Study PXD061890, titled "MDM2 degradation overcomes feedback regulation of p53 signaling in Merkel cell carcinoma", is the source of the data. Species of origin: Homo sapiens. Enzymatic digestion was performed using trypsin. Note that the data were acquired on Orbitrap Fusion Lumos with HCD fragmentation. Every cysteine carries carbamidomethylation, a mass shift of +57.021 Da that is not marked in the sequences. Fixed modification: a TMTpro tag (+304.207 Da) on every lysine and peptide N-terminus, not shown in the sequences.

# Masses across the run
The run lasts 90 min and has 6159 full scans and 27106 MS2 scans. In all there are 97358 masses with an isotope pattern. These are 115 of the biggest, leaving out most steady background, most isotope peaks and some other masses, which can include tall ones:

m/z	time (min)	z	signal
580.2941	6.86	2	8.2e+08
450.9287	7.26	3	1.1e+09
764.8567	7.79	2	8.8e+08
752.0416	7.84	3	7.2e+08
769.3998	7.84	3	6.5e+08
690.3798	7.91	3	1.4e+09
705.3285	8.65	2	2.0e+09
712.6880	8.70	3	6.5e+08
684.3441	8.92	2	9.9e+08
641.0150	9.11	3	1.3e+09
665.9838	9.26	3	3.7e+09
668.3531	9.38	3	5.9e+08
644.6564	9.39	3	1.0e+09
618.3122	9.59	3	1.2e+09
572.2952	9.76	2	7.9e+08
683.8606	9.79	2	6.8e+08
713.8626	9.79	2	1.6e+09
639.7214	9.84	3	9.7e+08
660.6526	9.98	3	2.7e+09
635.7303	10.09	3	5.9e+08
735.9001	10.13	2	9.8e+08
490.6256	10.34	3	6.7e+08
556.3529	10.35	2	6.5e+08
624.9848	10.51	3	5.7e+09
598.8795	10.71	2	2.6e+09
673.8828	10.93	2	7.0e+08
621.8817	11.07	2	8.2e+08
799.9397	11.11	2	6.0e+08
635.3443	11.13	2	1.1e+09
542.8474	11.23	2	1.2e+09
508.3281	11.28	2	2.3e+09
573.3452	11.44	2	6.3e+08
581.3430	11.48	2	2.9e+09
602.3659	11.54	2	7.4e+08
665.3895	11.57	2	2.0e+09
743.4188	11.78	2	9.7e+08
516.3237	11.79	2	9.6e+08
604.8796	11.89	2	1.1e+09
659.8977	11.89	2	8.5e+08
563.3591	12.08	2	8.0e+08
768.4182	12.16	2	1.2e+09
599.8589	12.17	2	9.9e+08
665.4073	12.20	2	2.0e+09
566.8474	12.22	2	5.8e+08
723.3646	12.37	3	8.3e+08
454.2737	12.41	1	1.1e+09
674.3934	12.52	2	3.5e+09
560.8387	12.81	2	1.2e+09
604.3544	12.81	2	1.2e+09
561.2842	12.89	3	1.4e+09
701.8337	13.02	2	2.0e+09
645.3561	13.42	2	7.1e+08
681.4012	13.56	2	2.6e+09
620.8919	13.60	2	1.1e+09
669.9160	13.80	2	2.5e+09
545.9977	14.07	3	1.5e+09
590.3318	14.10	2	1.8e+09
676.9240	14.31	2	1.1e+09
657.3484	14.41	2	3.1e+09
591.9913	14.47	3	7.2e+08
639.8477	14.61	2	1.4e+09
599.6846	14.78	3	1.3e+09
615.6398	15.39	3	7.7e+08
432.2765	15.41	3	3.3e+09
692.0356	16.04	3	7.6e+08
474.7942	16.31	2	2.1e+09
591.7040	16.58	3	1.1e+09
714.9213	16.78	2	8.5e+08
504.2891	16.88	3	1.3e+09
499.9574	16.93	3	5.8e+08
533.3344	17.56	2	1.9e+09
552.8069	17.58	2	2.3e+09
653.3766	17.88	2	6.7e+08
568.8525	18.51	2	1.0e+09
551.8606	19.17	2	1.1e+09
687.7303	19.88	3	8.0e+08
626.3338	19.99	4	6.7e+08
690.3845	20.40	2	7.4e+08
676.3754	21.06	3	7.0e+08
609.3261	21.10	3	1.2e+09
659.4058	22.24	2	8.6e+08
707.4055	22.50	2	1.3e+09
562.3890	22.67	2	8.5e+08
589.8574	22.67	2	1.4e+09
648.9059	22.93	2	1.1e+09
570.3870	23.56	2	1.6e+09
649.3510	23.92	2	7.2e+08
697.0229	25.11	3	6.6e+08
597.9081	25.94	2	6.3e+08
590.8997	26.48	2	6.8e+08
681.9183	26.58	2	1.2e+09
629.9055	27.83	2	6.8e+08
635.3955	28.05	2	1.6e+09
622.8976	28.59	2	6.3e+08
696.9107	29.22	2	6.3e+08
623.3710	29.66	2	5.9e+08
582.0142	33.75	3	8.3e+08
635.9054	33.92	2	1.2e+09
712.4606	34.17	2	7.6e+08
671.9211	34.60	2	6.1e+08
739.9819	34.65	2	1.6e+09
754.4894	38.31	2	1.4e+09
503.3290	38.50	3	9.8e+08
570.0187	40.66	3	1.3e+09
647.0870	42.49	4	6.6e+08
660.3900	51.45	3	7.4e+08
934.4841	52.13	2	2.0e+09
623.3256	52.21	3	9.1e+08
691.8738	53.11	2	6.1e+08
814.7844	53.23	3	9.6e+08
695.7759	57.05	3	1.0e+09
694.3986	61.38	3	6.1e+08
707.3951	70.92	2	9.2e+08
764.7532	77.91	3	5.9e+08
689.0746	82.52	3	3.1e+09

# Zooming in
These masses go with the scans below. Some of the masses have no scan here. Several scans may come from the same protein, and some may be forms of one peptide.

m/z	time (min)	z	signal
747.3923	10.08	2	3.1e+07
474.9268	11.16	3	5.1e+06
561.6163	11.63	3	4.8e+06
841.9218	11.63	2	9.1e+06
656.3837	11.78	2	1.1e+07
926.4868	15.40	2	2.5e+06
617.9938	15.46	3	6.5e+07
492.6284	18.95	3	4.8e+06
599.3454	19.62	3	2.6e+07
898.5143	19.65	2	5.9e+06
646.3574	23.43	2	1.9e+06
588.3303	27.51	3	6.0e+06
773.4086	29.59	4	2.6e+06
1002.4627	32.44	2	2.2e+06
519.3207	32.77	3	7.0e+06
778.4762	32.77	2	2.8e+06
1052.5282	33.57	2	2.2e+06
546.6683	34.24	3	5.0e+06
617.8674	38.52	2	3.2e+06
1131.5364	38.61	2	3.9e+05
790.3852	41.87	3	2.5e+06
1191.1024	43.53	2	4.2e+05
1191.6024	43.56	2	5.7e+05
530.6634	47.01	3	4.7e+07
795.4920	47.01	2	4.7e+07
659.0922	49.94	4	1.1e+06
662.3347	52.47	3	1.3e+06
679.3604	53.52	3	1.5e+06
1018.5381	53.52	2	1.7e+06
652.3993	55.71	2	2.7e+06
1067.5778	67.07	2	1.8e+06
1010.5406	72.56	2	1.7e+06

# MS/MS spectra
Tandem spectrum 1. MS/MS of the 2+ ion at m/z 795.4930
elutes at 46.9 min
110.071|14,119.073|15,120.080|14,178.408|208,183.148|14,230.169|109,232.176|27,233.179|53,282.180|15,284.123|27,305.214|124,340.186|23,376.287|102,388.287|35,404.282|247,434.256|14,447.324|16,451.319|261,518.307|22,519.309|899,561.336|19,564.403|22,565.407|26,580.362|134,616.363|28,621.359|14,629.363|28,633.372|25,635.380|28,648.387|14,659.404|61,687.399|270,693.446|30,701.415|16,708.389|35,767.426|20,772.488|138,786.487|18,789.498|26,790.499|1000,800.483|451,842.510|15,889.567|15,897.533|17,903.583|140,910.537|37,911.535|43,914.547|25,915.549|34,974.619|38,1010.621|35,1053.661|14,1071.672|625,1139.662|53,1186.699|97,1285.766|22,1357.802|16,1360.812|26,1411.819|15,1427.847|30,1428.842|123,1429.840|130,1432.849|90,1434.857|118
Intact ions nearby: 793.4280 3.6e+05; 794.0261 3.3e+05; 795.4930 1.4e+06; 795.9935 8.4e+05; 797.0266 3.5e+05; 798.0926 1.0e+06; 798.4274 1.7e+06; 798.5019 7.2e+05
Sequence: VDPALPLEK (secure)
From: SH2 domain-containing adapter protein D (SHD, Q96IW2)
Assigned peaks:
  451.319 y1
  580.362 y2
  693.446 y3
  790.499 y4
  903.583 y5
  974.619 y6
  1071.672 y7
  1186.699 y8
  404.282 b1
  519.309 b2
  616.363 b3
  687.399 b4
  800.483 b5
  897.533 b6
  1010.621 b7
  1139.662 b8
  772.488 y4-H2O
  1053.661 y7-H2O
  376.287 a1
  659.404 a4
  786.487 p-H2O 2+
  282.180 internal-PAL
  284.123 internal-DPA
  340.186 internal-PLE
  621.359 internal-PALPLE
  305.214 whole tag

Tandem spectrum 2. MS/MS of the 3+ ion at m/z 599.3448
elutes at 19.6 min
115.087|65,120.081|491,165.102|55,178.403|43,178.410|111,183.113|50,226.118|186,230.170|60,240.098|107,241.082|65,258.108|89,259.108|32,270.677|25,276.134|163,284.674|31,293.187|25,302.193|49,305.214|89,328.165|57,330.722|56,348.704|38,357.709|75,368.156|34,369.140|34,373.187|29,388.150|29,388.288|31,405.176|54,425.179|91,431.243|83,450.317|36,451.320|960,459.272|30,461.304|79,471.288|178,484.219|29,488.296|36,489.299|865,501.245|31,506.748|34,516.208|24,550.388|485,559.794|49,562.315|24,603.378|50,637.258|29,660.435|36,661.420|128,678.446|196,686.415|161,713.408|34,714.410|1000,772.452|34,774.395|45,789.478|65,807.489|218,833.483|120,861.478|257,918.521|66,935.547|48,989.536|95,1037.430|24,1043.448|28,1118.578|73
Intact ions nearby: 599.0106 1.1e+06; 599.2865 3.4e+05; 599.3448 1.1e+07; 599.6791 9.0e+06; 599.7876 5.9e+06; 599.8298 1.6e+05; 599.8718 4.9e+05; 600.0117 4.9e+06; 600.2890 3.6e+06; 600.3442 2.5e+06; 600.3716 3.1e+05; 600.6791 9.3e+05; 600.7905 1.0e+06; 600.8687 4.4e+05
Sequence: PSPQFQEQVK (secure)
From: 2'-5'-oligoadenylate synthase 3 (OAS3, Q9Y6K5)
Assigned peaks:
  451.320 y1
  550.388 y2
  678.446 y3
  807.489 y4
  935.547 y5
  489.299 b2
  714.410 b4
  861.478 b5
  989.536 b6
  1118.578 b7
  660.435 y3-H2O
  661.420 y3-NH3
  789.478 y4-H2O
  918.521 y5-NH3
  459.272 y5-H2O 2+
  471.288 b2-H2O
  461.304 a2
  686.415 a4
  833.483 a5
  226.118 internal-PQ
  240.098 internal-QE-H2O
  258.108 internal-QE
  276.134 internal-QF
  373.187 internal-PQF
  405.176 internal-FQE
  501.245 internal-PQFQ
  120.081 F immonium
  305.214 whole tag

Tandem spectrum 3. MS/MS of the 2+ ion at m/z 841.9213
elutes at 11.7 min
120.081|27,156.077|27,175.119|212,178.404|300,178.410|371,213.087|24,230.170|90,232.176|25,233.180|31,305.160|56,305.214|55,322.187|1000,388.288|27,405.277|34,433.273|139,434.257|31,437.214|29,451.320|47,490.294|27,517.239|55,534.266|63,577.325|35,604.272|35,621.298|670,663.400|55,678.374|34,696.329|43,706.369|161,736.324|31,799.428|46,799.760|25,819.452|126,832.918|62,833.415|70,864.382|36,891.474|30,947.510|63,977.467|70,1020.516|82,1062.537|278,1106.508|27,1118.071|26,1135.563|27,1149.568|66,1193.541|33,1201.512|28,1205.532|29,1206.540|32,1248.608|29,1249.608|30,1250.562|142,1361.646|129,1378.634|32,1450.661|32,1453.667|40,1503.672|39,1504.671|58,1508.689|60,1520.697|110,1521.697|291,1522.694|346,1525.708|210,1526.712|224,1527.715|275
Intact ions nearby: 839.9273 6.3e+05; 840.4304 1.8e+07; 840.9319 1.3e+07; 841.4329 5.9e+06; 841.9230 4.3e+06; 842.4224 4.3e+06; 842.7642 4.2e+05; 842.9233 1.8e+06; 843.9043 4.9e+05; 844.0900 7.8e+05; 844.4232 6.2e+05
Sequence: QGSEIQDSPDFR (secure)
From: Palladin (PALLD, Q8WX93)
Assigned peaks:
  175.119 y1
  322.187 y2
  437.214 y3
  534.266 y4
  621.298 y5
  736.324 y6
  864.382 y7
  977.467 y8
  1106.508 y9
  1193.541 y10
  1250.562 y11
  433.273 b1
  490.294 b2
  577.325 b3
  706.369 b4
  819.452 b5
  947.510 b6
  1062.537 b7
  1149.568 b8
  1361.646 b10
  305.160 y2-NH3
  517.239 y4-NH3
  604.272 y5-NH3
  405.277 a1
  678.374 a4
  832.918 p-H2O 2+
  213.087 internal-PD
  120.081 F immonium
  305.214 whole tag
  833.415 p-H2O 2+ 13C

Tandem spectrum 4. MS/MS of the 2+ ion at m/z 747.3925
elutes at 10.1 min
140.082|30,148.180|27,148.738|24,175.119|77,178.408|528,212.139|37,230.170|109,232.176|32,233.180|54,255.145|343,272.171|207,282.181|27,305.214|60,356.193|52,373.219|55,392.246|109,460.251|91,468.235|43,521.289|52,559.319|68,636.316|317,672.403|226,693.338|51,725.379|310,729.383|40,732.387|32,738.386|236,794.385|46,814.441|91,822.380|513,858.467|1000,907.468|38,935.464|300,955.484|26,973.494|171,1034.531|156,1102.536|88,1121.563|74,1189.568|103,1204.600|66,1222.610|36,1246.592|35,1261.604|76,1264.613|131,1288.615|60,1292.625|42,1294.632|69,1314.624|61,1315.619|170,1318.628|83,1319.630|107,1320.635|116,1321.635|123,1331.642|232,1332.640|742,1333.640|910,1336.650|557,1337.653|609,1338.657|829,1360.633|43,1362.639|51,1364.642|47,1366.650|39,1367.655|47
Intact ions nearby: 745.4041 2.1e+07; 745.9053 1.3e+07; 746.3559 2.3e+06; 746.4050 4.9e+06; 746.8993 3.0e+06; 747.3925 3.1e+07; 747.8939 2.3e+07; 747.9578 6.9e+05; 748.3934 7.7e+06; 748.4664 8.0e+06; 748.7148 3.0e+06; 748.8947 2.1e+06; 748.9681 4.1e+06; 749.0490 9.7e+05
Sequence: SEDGEIVSTPR (secure)
From: Nuclear pore complex protein Nup160 (NUP160, Q12769)
Assigned peaks:
  175.119 y1
  272.171 y2
  373.219 y3
  460.251 y4
  559.319 y5
  672.403 y6
  858.467 y8
  973.494 y9
  1102.536 y10
  392.246 b1
  521.289 b2
  636.316 b3
  693.338 b4
  822.380 b5
  935.464 b6
  1034.531 b7
  1121.563 b8
  1222.610 b9
  255.145 y2-NH3
  356.193 y3-NH3
  955.484 y9-H2O
  1204.600 b9-H2O
  794.385 a5
  907.468 a6
  738.386 p-H2O 2+
  305.214 whole tag

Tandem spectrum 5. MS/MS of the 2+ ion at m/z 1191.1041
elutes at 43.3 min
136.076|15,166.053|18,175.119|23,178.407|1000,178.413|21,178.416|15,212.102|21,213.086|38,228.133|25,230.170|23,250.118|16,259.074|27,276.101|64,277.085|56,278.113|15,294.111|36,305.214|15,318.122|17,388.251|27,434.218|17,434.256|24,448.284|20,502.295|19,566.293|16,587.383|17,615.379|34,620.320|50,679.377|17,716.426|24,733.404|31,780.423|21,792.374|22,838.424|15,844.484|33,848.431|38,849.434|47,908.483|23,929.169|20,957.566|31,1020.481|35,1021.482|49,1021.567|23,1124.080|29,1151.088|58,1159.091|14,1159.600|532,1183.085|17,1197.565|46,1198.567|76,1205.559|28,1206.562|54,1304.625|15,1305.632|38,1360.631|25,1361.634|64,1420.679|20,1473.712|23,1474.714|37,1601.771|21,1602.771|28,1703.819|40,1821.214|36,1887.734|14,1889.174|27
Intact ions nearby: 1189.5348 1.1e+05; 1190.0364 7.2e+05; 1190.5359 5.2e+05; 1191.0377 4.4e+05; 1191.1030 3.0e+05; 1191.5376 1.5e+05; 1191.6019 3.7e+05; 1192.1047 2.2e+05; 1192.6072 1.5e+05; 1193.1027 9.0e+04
Sequence: M[+15.9949]NLTQLYGSNTAGYIVCR (probable)
From: Nuclear pore complex protein Nup160 (NUP160, Q12769)
Assigned peaks:
  175.119 y1
  434.218 y3
  838.424 y7
  1197.565 y11
  1360.631 y12
  1473.712 y13
  1601.771 y14
  566.293 b2
  679.377 b3
  780.423 b4
  908.483 b5
  1021.567 b6
  318.122 y2-NH3
  502.295 b2-CH4SO
  615.379 b3-CH4SO
  716.426 b4-CH4SO
  844.484 b5-CH4SO
  957.566 b6-CH4SO
  136.076 Y immonium
  305.214 whole tag
  1474.714 y13 13C
  1602.771 y14 13C

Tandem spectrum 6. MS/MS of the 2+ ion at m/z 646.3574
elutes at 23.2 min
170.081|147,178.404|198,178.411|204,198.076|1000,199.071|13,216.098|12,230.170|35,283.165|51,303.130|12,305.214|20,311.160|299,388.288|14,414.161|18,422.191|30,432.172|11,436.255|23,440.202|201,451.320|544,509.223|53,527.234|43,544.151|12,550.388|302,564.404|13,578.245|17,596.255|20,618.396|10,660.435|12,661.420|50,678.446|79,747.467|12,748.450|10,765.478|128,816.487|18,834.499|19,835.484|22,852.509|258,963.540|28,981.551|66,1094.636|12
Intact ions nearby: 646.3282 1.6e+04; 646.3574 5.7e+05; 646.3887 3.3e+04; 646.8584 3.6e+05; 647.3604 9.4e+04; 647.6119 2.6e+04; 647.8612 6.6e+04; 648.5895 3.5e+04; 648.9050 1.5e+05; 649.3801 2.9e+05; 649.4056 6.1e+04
Sequence: unknown

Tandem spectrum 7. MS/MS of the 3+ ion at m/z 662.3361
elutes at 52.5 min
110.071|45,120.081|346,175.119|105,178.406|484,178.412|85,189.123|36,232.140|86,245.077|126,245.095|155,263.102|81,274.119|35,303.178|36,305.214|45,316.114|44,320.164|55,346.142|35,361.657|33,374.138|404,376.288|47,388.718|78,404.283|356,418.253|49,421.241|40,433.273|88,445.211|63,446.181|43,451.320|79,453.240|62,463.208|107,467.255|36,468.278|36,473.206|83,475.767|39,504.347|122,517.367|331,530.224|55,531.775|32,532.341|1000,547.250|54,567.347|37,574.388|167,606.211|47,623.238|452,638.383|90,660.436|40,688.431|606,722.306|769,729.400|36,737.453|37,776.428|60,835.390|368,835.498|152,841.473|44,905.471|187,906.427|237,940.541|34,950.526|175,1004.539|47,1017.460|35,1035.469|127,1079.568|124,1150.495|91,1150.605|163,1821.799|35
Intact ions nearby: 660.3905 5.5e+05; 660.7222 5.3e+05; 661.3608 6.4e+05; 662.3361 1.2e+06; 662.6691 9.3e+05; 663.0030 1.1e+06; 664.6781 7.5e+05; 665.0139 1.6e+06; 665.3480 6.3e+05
Sequence: VLGNFDEAIVCCQR (secure)
From: G-protein-signaling modulator 2 (GPSM2, P81274)
Assigned peaks:
  175.119 y1
  303.178 y2
  463.208 y3
  623.238 y4
  722.306 y5
  361.657 y5 2+
  835.390 y6
  906.427 y7
  1035.469 y8
  1150.495 y9
  404.283 b1
  517.367 b2
  574.388 b3
  688.431 b4
  835.498 b5
  950.526 b6
  1079.568 b7
  1150.605 b8
  446.181 y3-NH3
  606.211 y4-NH3
  1017.460 y8-H2O
  376.288 a1
  660.436 a4
  245.077 internal-DE
  263.102 internal-FD
  316.114 internal-DEA
  120.081 F immonium
  305.214 whole tag

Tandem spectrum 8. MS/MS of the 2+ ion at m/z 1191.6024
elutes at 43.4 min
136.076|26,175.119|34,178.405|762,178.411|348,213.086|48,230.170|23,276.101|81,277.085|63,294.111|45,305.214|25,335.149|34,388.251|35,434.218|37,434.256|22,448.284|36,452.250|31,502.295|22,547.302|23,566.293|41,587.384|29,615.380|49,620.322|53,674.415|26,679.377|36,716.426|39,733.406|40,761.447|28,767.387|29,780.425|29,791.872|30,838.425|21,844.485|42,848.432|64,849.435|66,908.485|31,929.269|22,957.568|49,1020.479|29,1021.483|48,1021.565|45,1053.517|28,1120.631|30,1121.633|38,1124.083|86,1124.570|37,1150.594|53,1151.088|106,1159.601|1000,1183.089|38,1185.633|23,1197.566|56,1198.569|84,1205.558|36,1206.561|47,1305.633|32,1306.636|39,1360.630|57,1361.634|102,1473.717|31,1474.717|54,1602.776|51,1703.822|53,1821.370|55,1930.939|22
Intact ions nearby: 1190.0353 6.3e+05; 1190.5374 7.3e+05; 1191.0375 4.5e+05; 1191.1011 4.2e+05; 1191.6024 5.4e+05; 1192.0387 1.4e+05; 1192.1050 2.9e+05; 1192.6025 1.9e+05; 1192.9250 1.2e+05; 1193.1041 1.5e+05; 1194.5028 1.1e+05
Sequence: M[+15.9949]NLTQLYGSNTAGYIVCR as its M+1 isotope (probable)
From: Nuclear pore complex protein Nup160 (NUP160, Q12769)
Assigned peaks:
  175.119 y1
  335.149 y2
  434.218 y3
  547.302 y4
  767.387 y6
  838.425 y7
  1053.517 y9
  1197.566 y11
  1360.630 y12
  1473.717 y13
  452.250 b1
  566.293 b2
  679.377 b3
  780.425 b4
  908.485 b5
  1021.565 b6
  502.295 b2-CH4SO
  615.380 b3-CH4SO
  716.426 b4-CH4SO
  844.485 b5-CH4SO
  957.568 b6-CH4SO
  1120.631 b7-CH4SO
  1930.939 b15-NH3
  136.076 Y immonium
  305.214 whole tag
  1121.633 b7-CH4SO 13C
  1198.569 y11 13C
  1361.634 y12 13C
  1474.717 y13 13C

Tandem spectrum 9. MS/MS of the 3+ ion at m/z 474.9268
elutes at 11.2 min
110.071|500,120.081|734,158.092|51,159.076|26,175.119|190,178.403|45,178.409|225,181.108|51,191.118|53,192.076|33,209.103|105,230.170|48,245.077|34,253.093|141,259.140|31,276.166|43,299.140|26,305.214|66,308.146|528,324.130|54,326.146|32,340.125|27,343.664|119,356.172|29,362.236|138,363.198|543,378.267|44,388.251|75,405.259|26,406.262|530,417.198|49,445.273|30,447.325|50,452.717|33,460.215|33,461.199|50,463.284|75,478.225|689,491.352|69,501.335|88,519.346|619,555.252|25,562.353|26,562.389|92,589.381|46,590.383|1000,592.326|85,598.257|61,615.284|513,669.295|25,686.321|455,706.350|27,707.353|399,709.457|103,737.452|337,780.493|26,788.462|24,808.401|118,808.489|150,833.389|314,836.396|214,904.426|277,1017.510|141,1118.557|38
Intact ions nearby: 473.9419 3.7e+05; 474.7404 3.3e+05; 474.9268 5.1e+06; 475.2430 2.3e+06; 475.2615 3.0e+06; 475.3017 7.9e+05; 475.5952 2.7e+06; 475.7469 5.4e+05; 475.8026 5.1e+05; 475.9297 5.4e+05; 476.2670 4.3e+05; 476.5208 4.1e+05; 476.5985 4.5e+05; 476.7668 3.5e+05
Sequence: TIAFAHDSTR (secure)
From: Pumilio homolog 3 (PUM3, Q15397)
Assigned peaks:
  175.119 y1
  276.166 y2
  363.198 y3
  478.225 y4
  615.284 y5
  308.146 y5 2+
  686.321 y6
  343.664 y6 2+
  833.389 y7
  417.198 y7 2+
  904.426 y8
  452.717 y8 2+
  1017.510 y9
  406.262 b1
  519.346 b2
  590.383 b3
  737.452 b4
  808.489 b5
  158.092 y1-NH3
  259.140 y2-NH3
  460.215 y4-H2O
  461.199 y4-NH3
  598.257 y5-NH3
  299.140 y5-H2O 2+
  669.295 y6-NH3
  501.335 b2-H2O
  378.267 a1
  491.352 a2
  562.389 a3
  709.457 a4
  780.493 a5
  181.108 internal-AH-CO
  209.103 internal-AH
  253.093 internal-HD
  324.130 internal-AHD
  340.125 internal-HDS
  356.172 internal-FAH
  110.071 H immonium
  120.081 F immonium
  305.214 whole tag

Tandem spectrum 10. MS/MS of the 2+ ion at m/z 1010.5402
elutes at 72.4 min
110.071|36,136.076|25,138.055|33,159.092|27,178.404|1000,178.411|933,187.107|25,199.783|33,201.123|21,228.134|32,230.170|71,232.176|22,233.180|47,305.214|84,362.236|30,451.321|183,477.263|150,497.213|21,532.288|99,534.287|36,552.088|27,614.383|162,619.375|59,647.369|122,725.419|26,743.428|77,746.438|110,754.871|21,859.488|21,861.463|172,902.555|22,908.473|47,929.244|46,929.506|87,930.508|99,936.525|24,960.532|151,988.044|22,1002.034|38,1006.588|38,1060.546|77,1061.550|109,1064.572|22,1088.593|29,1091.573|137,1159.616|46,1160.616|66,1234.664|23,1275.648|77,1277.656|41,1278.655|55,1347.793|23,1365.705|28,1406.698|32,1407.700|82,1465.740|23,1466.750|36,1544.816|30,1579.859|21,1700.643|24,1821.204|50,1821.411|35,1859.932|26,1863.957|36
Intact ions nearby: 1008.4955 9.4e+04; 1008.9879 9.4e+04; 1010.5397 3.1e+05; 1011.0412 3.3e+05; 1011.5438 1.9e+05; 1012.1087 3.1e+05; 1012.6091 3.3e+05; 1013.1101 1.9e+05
Sequence: GDGLVDVMWEYK (secure)
From: CD2 antigen cytoplasmic tail-binding protein 2 (CD2BP2, O95400)
Assigned peaks:
  451.321 y1
  614.383 y2
  743.428 y3
  929.506 y4
  1060.546 y5
  1159.616 y6
  362.236 b1
  477.263 b2
  534.287 b3
  647.369 b4
  746.438 b5
  861.463 b6
  960.532 b7
  1091.573 b8
  1277.656 b9
  1406.698 b10
  725.419 y3-H2O
  619.375 a4
  1002.034 p-NH3 2+
  136.076 Y immonium
  159.092 W immonium
  305.214 whole tag
  930.508 y4 13C
  1160.616 y6 13C
  1278.655 b9 13C

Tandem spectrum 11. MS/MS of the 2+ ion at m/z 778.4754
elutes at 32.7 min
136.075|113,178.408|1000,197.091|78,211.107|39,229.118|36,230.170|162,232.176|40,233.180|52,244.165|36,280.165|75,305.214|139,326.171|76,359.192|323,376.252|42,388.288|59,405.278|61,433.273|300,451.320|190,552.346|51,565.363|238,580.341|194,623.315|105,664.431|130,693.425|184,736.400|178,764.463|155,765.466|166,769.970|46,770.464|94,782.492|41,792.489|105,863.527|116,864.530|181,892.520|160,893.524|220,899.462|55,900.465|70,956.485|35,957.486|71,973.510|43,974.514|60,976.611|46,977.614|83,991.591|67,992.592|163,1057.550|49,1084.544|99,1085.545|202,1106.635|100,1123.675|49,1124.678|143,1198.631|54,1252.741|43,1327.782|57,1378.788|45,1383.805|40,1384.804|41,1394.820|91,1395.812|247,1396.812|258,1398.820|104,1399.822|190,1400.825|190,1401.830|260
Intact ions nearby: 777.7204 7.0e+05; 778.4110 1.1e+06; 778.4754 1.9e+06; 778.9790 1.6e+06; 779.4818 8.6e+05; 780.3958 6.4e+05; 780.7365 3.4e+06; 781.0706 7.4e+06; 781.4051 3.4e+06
Sequence: QFLAQVNK (secure)
From: 2'-5'-oligoadenylate synthase 3 (OAS3, Q9Y6K5)
Assigned peaks:
  451.320 y1
  565.363 y2
  664.431 y3
  792.489 y4
  863.527 y5
  976.611 y6
  1123.675 y7
  433.273 b1
  580.341 b2
  693.425 b3
  764.463 b4
  892.520 b5
  991.591 b6
  405.278 a1
  552.346 a2
  864.530 a5
  769.970 p-NH3 2+
  305.214 whole tag

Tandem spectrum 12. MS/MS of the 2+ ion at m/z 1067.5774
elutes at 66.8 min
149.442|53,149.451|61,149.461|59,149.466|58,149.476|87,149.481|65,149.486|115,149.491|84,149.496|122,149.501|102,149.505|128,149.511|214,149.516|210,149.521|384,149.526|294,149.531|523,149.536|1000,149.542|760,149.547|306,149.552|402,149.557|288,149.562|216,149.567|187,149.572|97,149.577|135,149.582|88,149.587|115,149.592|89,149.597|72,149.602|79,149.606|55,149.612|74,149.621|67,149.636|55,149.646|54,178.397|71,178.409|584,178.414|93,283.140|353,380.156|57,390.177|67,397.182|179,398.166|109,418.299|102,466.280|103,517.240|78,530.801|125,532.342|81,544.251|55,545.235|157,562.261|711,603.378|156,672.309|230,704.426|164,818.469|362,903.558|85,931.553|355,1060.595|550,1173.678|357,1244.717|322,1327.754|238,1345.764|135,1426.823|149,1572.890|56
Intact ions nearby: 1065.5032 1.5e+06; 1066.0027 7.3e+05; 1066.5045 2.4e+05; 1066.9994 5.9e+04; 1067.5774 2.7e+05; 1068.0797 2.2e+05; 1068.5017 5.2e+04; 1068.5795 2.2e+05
Sequence: LNATNIELATVQPGQNF (secure)
From: Proteasome subunit alpha type-5 (PSMA5, P28066)
Assigned peaks:
  562.261 y5
  418.299 b1
  532.342 b2
  603.378 b3
  704.426 b4
  818.469 b5
  931.553 b6
  1060.595 b7
  1173.678 b8
  1244.717 b9
  1345.764 b10
  1572.890 b12
  390.177 y3-H2O
  545.235 y5-NH3
  1327.754 b10-H2O
  1426.823 b11-H2O
  903.558 a6
  283.140 internal-QPG
  397.182 internal-PGQN

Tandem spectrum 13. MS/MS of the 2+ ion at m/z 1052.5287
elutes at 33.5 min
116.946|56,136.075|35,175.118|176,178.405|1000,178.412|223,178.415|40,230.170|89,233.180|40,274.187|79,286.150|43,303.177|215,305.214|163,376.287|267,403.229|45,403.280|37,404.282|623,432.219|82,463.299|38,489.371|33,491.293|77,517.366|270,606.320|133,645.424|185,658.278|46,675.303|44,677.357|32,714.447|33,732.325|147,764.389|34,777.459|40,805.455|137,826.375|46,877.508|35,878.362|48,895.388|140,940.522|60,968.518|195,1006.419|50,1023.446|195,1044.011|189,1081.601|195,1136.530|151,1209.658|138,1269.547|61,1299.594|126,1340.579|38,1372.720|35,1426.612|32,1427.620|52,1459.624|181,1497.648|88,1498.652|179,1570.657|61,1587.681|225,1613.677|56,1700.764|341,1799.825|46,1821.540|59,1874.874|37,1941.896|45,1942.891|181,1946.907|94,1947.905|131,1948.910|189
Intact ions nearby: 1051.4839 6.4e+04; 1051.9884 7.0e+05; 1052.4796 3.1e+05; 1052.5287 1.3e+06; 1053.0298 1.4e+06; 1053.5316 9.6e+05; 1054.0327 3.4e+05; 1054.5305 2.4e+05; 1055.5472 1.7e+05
Sequence: VIQCYIQYGNEEQR (secure)
From: Pumilio homolog 3 (PUM3, Q15397)
Assigned peaks:
  175.118 y1
  303.177 y2
  432.219 y3
  675.303 y5
  732.325 y6
  895.388 y7
  1023.446 y8
  1136.530 y9
  1299.594 y10
  1459.624 y11
  1587.681 y12
  1700.764 y13
  404.282 b1
  517.366 b2
  645.424 b3
  805.455 b4
  968.518 b5
  1081.601 b6
  1209.658 b7
  1372.720 b8
  286.150 y2-NH3
  658.278 y5-NH3
  878.362 y7-NH3
  1006.419 y8-NH3
  1570.657 y12-NH3
  376.287 a1
  489.371 a2
  777.459 a4
  940.522 a5
  1044.011 p-NH3 2+
  136.075 Y immonium
  305.214 whole tag
Likely co-fragmented peptide: WDASASEPEYMEEVR, 2+, precursor 1051.99. Ions: y2 274.187, y3 403.229, b2 606.320, b3 677.357, b4 764.389, y6 826.375, y12 1426.612, y13 1497.648

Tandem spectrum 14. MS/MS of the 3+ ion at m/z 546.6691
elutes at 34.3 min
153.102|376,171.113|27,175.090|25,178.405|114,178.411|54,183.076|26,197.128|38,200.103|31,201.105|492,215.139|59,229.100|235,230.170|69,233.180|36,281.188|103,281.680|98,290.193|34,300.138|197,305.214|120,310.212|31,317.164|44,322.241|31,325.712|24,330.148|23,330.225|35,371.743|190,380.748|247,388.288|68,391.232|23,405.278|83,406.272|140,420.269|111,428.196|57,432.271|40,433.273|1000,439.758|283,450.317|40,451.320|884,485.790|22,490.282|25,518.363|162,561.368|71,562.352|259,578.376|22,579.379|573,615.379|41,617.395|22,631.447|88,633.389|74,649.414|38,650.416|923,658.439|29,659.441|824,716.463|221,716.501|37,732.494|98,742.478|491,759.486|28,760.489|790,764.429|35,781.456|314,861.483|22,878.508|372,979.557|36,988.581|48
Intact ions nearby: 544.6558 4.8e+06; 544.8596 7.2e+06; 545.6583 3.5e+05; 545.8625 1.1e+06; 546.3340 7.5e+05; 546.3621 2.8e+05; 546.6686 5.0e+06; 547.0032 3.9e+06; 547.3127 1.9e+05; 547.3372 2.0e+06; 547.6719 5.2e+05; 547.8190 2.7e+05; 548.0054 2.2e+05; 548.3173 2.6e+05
Sequence: QILTPMAQK (secure)
From: Pumilio homolog 3 (PUM3, Q15397)
Assigned peaks:
  451.320 y1
  579.379 y2
  290.193 y2 2+
  650.416 y3
  325.712 y3 2+
  781.456 y4
  391.232 y4 2+
  878.508 y5
  439.758 y5 2+
  979.557 y6
  490.282 y6 2+
  433.273 b1
  659.441 b3
  760.489 b4
  988.581 b6
  561.368 y2-H2O
  562.352 y2-NH3
  281.680 y2-NH3 2+
  633.389 y3-NH3
  764.429 y4-NH3
  861.483 y5-NH3
  742.478 b4-H2O
  405.278 a1
  518.363 a2
  631.447 a3
  732.494 a4
  197.128 internal-LT-H2O
  200.103 internal-AQ
  201.105 internal-PM-CO
  215.139 internal-LT
  229.100 internal-PM
  300.138 internal-PMA
  330.148 internal-TPM
  428.196 internal-PMAQ
  305.214 whole tag

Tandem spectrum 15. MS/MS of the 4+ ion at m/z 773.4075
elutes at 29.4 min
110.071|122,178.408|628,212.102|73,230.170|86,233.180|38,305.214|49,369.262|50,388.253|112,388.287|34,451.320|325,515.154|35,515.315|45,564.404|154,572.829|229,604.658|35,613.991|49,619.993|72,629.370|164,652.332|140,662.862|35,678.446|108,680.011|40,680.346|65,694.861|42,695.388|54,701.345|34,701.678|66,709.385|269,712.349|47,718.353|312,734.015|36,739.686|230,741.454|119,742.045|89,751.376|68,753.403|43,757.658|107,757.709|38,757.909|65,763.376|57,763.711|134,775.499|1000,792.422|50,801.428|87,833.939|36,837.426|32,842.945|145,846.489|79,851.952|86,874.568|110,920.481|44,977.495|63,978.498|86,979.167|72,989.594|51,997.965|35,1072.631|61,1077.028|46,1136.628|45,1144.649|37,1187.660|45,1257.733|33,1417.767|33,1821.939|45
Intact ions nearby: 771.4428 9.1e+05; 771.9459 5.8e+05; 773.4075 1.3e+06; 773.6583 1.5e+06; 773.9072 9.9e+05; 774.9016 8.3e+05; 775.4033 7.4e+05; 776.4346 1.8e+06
Sequence: KYEDICPSTHN[+0.9840]M[+15.9949]DVPNIK (secure)
From: Eukaryotic translation initiation factor 5A-1 (EIF5A, P63241) (or a close relative)
Assigned peaks:
  451.320 y1
  564.404 y2
  678.446 y3
  775.499 y4
  388.253 y4 2+
  874.568 y5
  989.594 y6
  1136.628 y7
  694.861 y9 2+
  837.426 y12 2+
  369.262 b1 2+
  515.315 b3 2+
  1144.649 b4
  572.829 b4 2+
  1257.733 b5
  629.370 b5 2+
  1417.767 b6
  709.385 b6 2+
  757.909 b7 2+
  801.428 b8 2+
  851.952 b9 2+
  920.481 b10 2+
  613.991 b10 3+
  652.332 b11 3+
  701.345 b12 3+
  739.686 b13 3+
  1072.631 y7-CH4SO
  1187.660 y8-CH4SO
  662.862 y9-CH4SO 2+
  792.422 b8-H2O 2+
  842.945 b9-H2O 2+
  1821.939 b10-H2O
  212.102 internal-PN
  515.154 internal-HN[+0.9840]M[+15.9949]D
  110.071 H immonium
  305.214 whole tag
  701.678 b12 3+ 13C

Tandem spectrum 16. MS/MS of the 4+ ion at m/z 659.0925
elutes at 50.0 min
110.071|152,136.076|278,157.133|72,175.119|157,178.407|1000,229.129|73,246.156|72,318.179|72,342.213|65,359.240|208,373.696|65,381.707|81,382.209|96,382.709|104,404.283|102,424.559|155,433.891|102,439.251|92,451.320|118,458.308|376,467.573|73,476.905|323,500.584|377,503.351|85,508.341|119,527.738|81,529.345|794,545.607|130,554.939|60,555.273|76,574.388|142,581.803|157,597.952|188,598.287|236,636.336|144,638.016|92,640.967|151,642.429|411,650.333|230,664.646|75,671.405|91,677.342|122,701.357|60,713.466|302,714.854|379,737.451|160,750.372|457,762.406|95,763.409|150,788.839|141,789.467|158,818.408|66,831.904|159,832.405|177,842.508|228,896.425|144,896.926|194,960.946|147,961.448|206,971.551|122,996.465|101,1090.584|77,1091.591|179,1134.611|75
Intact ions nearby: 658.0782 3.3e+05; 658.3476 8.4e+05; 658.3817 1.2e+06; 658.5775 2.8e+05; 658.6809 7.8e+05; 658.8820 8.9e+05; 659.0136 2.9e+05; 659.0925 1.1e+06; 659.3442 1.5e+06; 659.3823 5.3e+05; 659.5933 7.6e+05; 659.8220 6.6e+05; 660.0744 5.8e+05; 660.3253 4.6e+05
Sequence: VVAYHCQHEAYEEALAVLAR (secure)
From: Vacuolar protein sorting-associated protein 18 homolog (VPS18, Q9P253)
Assigned peaks:
  175.119 y1
  246.156 y2
  359.240 y3
  458.308 y4
  529.345 y5
  642.429 y6
  713.466 y7
  842.508 y8
  971.551 y9
  1134.611 y10
  404.283 b1
  503.351 b2
  574.388 b3
  737.451 b4
  581.803 b7 2+
  650.333 b8 2+
  433.891 b8 3+
  714.854 b9 2+
  476.905 b9 3+
  750.372 b10 2+
  500.584 b10 3+
  831.904 b11 2+
  554.939 b11 3+
  896.425 b12 2+
  597.952 b12 3+
  960.946 b13 2+
  640.967 b13 3+
  996.465 b14 2+
  664.646 b14 3+
  229.129 y2-NH3
  342.213 y3-NH3
  110.071 H immonium
  136.076 Y immonium
  555.273 b11 3+ 13C
  598.287 b12 3+ 13C
  832.405 b11 2+ 13C
  896.926 b12 2+ 13C
  961.448 b13 2+ 13C

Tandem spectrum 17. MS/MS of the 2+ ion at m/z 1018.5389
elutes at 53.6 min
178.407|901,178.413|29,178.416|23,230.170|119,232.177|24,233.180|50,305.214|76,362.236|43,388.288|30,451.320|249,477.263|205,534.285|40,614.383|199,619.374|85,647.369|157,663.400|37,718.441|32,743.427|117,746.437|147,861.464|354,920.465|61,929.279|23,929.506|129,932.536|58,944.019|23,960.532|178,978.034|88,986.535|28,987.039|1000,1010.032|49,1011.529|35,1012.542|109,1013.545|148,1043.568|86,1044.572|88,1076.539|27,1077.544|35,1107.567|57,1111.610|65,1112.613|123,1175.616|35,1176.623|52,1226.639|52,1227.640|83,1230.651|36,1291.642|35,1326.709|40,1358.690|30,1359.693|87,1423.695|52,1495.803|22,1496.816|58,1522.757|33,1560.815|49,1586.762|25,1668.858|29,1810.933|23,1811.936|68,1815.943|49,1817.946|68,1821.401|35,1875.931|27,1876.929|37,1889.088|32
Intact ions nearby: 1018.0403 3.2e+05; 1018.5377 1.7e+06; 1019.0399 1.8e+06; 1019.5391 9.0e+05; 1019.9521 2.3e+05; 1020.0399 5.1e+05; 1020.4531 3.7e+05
Compared with scan 10, this peptide measures about 16.00 Da heavier. The peaks in common include scan 10's b4, b5, b6, b7, y1, y2, y3 and y4. Shifted by that mass: that scan's b8 to 1107.567, y5 to 1076.539, y6 to 1175.616.
Sequence: GDGLVDVM[+15.9949]WEYK (secure)
From: CD2 antigen cytoplasmic tail-binding protein 2 (CD2BP2, O95400)
Assigned peaks:
  451.320 y1
  614.383 y2
  743.427 y3
  929.506 y4
  1076.539 y5
  1175.616 y6
  362.236 b1
  477.263 b2
  534.285 b3
  647.369 b4
  746.437 b5
  861.464 b6
  960.532 b7
  1107.567 b8
  1012.542 y5-CH4SO
  1111.610 y6-CH4SO
  1226.639 y7-CH4SO
  1495.803 y10-CH4SO
  1043.568 b8-CH4SO
  1358.690 b10-CH4SO
  619.374 a4
  718.441 a5
  932.536 a7
  986.535 p-CH4SO 2+
  1010.032 p-NH3 2+
  305.214 whole tag
  1044.572 b8-CH4SO 13C
  1077.544 y5 13C

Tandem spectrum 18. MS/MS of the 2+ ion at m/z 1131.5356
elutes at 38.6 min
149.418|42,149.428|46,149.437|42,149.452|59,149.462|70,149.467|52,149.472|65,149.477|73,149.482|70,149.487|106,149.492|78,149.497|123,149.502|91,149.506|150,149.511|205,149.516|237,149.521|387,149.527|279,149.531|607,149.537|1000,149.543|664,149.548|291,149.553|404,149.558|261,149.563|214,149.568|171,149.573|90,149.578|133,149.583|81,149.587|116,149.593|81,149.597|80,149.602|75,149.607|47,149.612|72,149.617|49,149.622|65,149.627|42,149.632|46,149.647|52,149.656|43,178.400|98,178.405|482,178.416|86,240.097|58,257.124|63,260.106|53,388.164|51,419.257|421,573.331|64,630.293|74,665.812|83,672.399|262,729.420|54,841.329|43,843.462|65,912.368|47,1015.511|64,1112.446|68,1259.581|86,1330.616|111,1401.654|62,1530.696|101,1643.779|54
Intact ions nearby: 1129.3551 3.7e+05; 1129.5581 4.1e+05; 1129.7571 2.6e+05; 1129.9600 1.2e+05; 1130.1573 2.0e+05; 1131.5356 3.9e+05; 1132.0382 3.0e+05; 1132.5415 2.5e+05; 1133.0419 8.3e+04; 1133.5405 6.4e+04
Sequence: NPGVGNGDDEAAELMQQVN (probable)
From: Microtubule-associated protein RP/EB family member 1 (MAPRE1, Q15691)
Assigned peaks:
  419.257 b1
  573.331 b3
  672.399 b4
  729.420 b5
  843.462 b6
  1015.511 b8
  1259.581 b10
  1330.616 b11
  1401.654 b12
  1530.696 b13
  1643.779 b14

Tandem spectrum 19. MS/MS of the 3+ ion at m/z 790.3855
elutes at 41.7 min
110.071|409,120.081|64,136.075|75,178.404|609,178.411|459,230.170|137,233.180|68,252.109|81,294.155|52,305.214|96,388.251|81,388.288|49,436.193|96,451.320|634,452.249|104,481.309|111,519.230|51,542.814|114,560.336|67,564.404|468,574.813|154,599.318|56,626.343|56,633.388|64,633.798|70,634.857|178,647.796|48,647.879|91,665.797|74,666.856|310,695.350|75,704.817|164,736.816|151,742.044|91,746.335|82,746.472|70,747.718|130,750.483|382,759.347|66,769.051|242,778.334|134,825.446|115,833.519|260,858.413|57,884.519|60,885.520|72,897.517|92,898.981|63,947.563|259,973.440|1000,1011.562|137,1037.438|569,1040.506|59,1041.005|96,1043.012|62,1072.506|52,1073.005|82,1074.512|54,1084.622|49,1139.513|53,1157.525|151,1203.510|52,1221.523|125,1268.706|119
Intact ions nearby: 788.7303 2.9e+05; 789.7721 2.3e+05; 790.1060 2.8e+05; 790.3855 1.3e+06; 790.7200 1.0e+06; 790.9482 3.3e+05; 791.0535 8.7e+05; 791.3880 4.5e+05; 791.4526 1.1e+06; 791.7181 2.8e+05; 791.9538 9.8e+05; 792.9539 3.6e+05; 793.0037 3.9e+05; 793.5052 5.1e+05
Sequence: M[+15.9949]FCYDPSHNM[+15.9949]WLK (secure)
From: Kelch repeat and BTB domain-containing protein 6 (KBTBD6, Q86V97)
Assigned peaks:
  451.320 y1
  564.404 y2
  750.483 y3
  897.517 y4
  1011.562 y5
  574.813 y6 2+
  666.856 y8 2+
  452.249 b1
  599.318 b2
  759.347 b3
  1037.438 b5
  1221.523 b7
  736.816 b9 2+
  833.519 y4-CH4SO
  947.563 y5-CH4SO
  1084.622 y6-CH4SO
  542.814 y6-CH4SO 2+
  1268.706 y8-CH4SO
  634.857 y8-CH4SO 2+
  695.350 b3-CH4SO
  858.413 b4-CH4SO
  973.440 b5-CH4SO
  1157.525 b7-CH4SO
  1203.510 b7-H2O
  769.051 p-CH4SO 3+
  436.193 internal-PSHN
  110.071 H immonium
  120.081 F immonium
  136.075 Y immonium
  305.214 whole tag

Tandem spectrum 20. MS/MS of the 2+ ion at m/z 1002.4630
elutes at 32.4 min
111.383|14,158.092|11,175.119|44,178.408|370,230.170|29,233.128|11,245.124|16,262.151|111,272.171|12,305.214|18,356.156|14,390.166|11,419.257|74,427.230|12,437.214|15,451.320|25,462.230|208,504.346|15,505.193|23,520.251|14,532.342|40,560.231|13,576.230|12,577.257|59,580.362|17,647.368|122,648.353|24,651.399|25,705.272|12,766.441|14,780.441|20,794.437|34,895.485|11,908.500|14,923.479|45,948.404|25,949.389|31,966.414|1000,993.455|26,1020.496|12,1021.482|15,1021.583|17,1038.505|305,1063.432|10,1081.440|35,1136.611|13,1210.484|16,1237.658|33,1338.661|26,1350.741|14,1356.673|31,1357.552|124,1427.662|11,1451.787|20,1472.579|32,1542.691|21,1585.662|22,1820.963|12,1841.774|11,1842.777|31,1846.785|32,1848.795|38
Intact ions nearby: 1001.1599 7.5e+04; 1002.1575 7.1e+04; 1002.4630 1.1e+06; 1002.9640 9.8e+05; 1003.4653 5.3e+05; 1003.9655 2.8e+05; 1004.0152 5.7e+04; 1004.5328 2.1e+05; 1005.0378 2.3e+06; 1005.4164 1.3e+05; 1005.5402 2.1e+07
Sequence: NLDFEDPYEDAESR (secure)
From: SH2 domain-containing adapter protein D (SHD, Q96IW2)
Assigned peaks:
  175.119 y1
  262.151 y2
  462.230 y4
  577.257 y5
  966.414 y8
  1081.440 y9
  1210.484 y10
  1357.552 y11
  1472.579 y12
  1585.662 y13
  419.257 b1
  532.342 b2
  647.368 b3
  794.437 b4
  923.479 b5
  1038.505 b6
  1427.662 b9
  1542.691 b10
  158.092 y1-NH3
  245.124 y2-NH3
  560.231 y5-NH3
  948.404 y8-H2O
  949.389 y8-NH3
  1063.432 y9-H2O
  1020.496 b6-H2O
  1021.482 b6-NH3
  504.346 a2
  766.441 a4
  895.485 a5
  993.455 p-H2O 2+
  390.166 internal-PYE
  505.193 internal-EDPY
  576.230 internal-PYEDA
  705.272 internal-PYEDAE
  305.214 whole tag

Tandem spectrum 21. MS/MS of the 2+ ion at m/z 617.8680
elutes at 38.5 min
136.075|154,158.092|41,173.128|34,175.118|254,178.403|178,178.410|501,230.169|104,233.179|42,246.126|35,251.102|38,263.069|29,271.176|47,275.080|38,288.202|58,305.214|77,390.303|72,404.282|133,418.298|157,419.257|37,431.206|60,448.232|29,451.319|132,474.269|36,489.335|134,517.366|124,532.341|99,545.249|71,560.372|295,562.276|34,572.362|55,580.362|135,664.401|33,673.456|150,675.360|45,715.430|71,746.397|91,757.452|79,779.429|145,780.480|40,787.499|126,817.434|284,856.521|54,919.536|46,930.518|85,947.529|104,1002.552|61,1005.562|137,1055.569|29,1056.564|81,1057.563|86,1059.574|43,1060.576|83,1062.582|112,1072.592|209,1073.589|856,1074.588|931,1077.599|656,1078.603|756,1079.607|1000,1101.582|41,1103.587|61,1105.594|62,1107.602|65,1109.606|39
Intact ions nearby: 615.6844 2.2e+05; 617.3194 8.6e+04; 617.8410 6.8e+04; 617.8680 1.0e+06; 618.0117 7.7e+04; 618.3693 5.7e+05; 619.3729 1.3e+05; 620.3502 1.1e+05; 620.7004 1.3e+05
Sequence: LAALNCLR (secure)
From: Nuclear pore complex protein Nup160 (NUP160, Q12769)
Assigned peaks:
  175.118 y1
  288.202 y2
  448.232 y3
  562.276 y4
  675.360 y5
  746.397 y6
  817.434 y7
  418.298 b1
  489.335 b2
  560.372 b3
  673.456 b4
  787.499 b5
  947.529 b6
  158.092 y1-NH3
  271.176 y2-NH3
  431.206 y3-NH3
  545.249 y4-NH3
  390.303 a1
  919.536 a6
  305.214 whole tag

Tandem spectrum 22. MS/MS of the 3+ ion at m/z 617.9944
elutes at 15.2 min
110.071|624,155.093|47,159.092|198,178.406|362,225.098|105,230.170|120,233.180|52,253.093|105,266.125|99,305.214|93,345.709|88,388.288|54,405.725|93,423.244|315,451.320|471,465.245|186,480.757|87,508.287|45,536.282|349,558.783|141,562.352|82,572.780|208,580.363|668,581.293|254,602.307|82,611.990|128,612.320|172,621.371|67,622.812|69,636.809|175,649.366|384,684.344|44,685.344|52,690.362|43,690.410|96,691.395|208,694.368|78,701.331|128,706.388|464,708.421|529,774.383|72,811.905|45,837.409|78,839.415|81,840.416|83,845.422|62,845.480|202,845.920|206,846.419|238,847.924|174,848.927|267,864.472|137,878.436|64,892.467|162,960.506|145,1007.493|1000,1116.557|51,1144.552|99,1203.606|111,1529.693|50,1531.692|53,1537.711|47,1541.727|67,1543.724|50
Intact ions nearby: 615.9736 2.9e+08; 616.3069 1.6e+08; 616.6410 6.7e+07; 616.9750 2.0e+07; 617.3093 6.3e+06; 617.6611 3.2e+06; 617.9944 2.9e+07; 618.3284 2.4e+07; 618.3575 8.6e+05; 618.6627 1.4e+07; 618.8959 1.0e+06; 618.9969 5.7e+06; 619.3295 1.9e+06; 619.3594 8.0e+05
Sequence: CALGWDHQEK (secure)
From: Src substrate cortactin (CTTN, Q14247)
Assigned peaks:
  451.320 y1
  580.363 y2
  708.421 y3
  845.480 y4
  423.244 y4 2+
  960.506 y5
  480.757 y5 2+
  1203.606 y7
  602.307 y7 2+
  694.368 y9 2+
  465.245 b1
  536.282 b2
  649.366 b3
  706.388 b4
  892.467 b5
  1007.493 b6
  1144.552 b7
  572.780 b7 2+
  636.809 b8 2+
  701.331 b9 2+
  562.352 y2-H2O
  690.410 y3-H2O
  691.395 y3-NH3
  345.709 y3-H2O 2+
  508.287 a2
  621.371 a3
  864.472 a5
  1116.557 a7
  611.990 p-H2O 3+
  612.320 p-NH3 3+
  225.098 internal-DH-CO
  253.093 internal-DH
  266.125 internal-HQ
  110.071 H immonium
  159.092 W immonium
  305.214 whole tag

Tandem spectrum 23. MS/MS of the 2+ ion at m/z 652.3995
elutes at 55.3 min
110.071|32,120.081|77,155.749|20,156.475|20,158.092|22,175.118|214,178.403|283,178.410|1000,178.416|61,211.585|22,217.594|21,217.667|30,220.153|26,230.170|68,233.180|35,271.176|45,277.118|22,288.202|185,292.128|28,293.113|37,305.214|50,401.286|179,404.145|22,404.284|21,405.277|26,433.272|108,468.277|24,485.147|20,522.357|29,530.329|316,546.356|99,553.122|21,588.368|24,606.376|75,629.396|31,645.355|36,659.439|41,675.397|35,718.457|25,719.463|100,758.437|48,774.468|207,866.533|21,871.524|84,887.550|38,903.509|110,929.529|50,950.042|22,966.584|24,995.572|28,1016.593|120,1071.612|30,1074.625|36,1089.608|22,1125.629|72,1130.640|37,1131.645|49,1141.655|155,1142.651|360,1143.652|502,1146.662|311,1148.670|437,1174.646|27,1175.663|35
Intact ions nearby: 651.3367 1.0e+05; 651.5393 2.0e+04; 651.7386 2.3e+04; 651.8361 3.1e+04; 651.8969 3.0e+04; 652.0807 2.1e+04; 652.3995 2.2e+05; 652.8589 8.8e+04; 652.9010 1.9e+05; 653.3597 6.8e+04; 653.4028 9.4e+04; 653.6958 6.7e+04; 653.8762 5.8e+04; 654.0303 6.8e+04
Sequence: QLLDLELR (probable)
From: Cysteine sulfinic acid decarboxylase (CSAD, Q9Y600)
Assigned peaks:
  175.118 y1
  288.202 y2
  530.329 y4
  645.355 y5
  758.437 y6
  871.524 y7
  433.272 b1
  546.356 b2
  659.439 b3
  774.468 b4
  887.550 b5
  1016.593 b6
  158.092 y1-NH3
  271.176 y2-NH3
  405.277 a1
  305.214 whole tag

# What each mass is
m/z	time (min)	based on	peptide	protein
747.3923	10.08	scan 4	SEDGEIVSTPR	NUP160
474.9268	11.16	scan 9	TIAFAHDSTR	PUM3
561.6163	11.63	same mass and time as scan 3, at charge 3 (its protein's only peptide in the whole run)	QGSEIQDSPDFR	PALLD (rests on one peptide)
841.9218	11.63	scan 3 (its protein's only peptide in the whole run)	QGSEIQDSPDFR	PALLD (rests on one peptide)
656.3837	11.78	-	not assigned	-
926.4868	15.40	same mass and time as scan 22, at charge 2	CALGWDHQEK	CTTN
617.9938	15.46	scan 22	CALGWDHQEK	CTTN
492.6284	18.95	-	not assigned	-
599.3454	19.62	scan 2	PSPQFQEQVK	OAS3
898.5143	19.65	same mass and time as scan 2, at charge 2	PSPQFQEQVK	OAS3
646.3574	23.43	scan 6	not assigned	-
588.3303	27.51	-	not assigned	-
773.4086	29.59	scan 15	KYEDICPSTHN[+0.9840]M[+15.9949]DVPNIK	EIF5A (or a close relative)
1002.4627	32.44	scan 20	NLDFEDPYEDAESR	SHD
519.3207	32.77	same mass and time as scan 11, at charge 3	QFLAQVNK	OAS3
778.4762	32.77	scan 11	QFLAQVNK	OAS3
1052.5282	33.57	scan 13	VIQCYIQYGNEEQR	PUM3
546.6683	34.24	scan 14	QILTPMAQK	PUM3
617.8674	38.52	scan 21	LAALNCLR	NUP160
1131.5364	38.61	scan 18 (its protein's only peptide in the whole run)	NPGVGNGDDEAAELMQQVN	MAPRE1 (rests on one peptide)
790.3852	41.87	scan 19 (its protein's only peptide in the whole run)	M[+15.9949]FCYDPSHNM[+15.9949]WLK	KBTBD6 (rests on one peptide)
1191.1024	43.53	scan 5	M[+15.9949]NLTQLYGSNTAGYIVCR	NUP160
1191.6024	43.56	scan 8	M[+15.9949]NLTQLYGSNTAGYIVCR as its M+1 isotope	NUP160
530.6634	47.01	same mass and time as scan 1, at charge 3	VDPALPLEK	SHD
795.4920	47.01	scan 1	VDPALPLEK	SHD
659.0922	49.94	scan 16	VVAYHCQHEAYEEALAVLAR	VPS18
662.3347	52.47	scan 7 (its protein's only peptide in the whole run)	VLGNFDEAIVCCQR	GPSM2 (rests on one peptide)
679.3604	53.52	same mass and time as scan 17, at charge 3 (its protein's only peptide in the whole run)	GDGLVDVM[+15.9949]WEYK	CD2BP2 (rests on one peptide)
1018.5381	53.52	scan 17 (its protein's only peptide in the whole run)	GDGLVDVM[+15.9949]WEYK	CD2BP2 (rests on one peptide)
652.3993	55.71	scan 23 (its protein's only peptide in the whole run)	QLLDLELR	CSAD (rests on one peptide)
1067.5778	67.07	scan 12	LNATNIELATVQPGQNF	PSMA5
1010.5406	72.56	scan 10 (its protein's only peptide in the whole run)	GDGLVDVMWEYK	CD2BP2 (rests on one peptide)

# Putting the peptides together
- Scans 1 and 20: 2 peptides of SH2 domain-containing adapter protein D (SHD, Q96IW2). These scans cover residues 39-52 and 229-237 of its 340 residues.
- Scans 2 and 11: 2 peptides of 2'-5'-oligoadenylate synthase 3 (OAS3, Q9Y6K5). These scans cover residues 426-435 and 768-775 of its 1087 residues.
- Scans 4, 5, 8 and 21: 3 peptides of Nuclear pore complex protein Nup160 (NUP160, Q12769). These scans cover residues 701-718, 949-959 and 1126-1133 of its 1436 residues.
- Scans 9, 13 and 14: 3 peptides of Pumilio homolog 3 (PUM3, Q15397). These scans cover residues 172-195 and 311-319 of its 648 residues.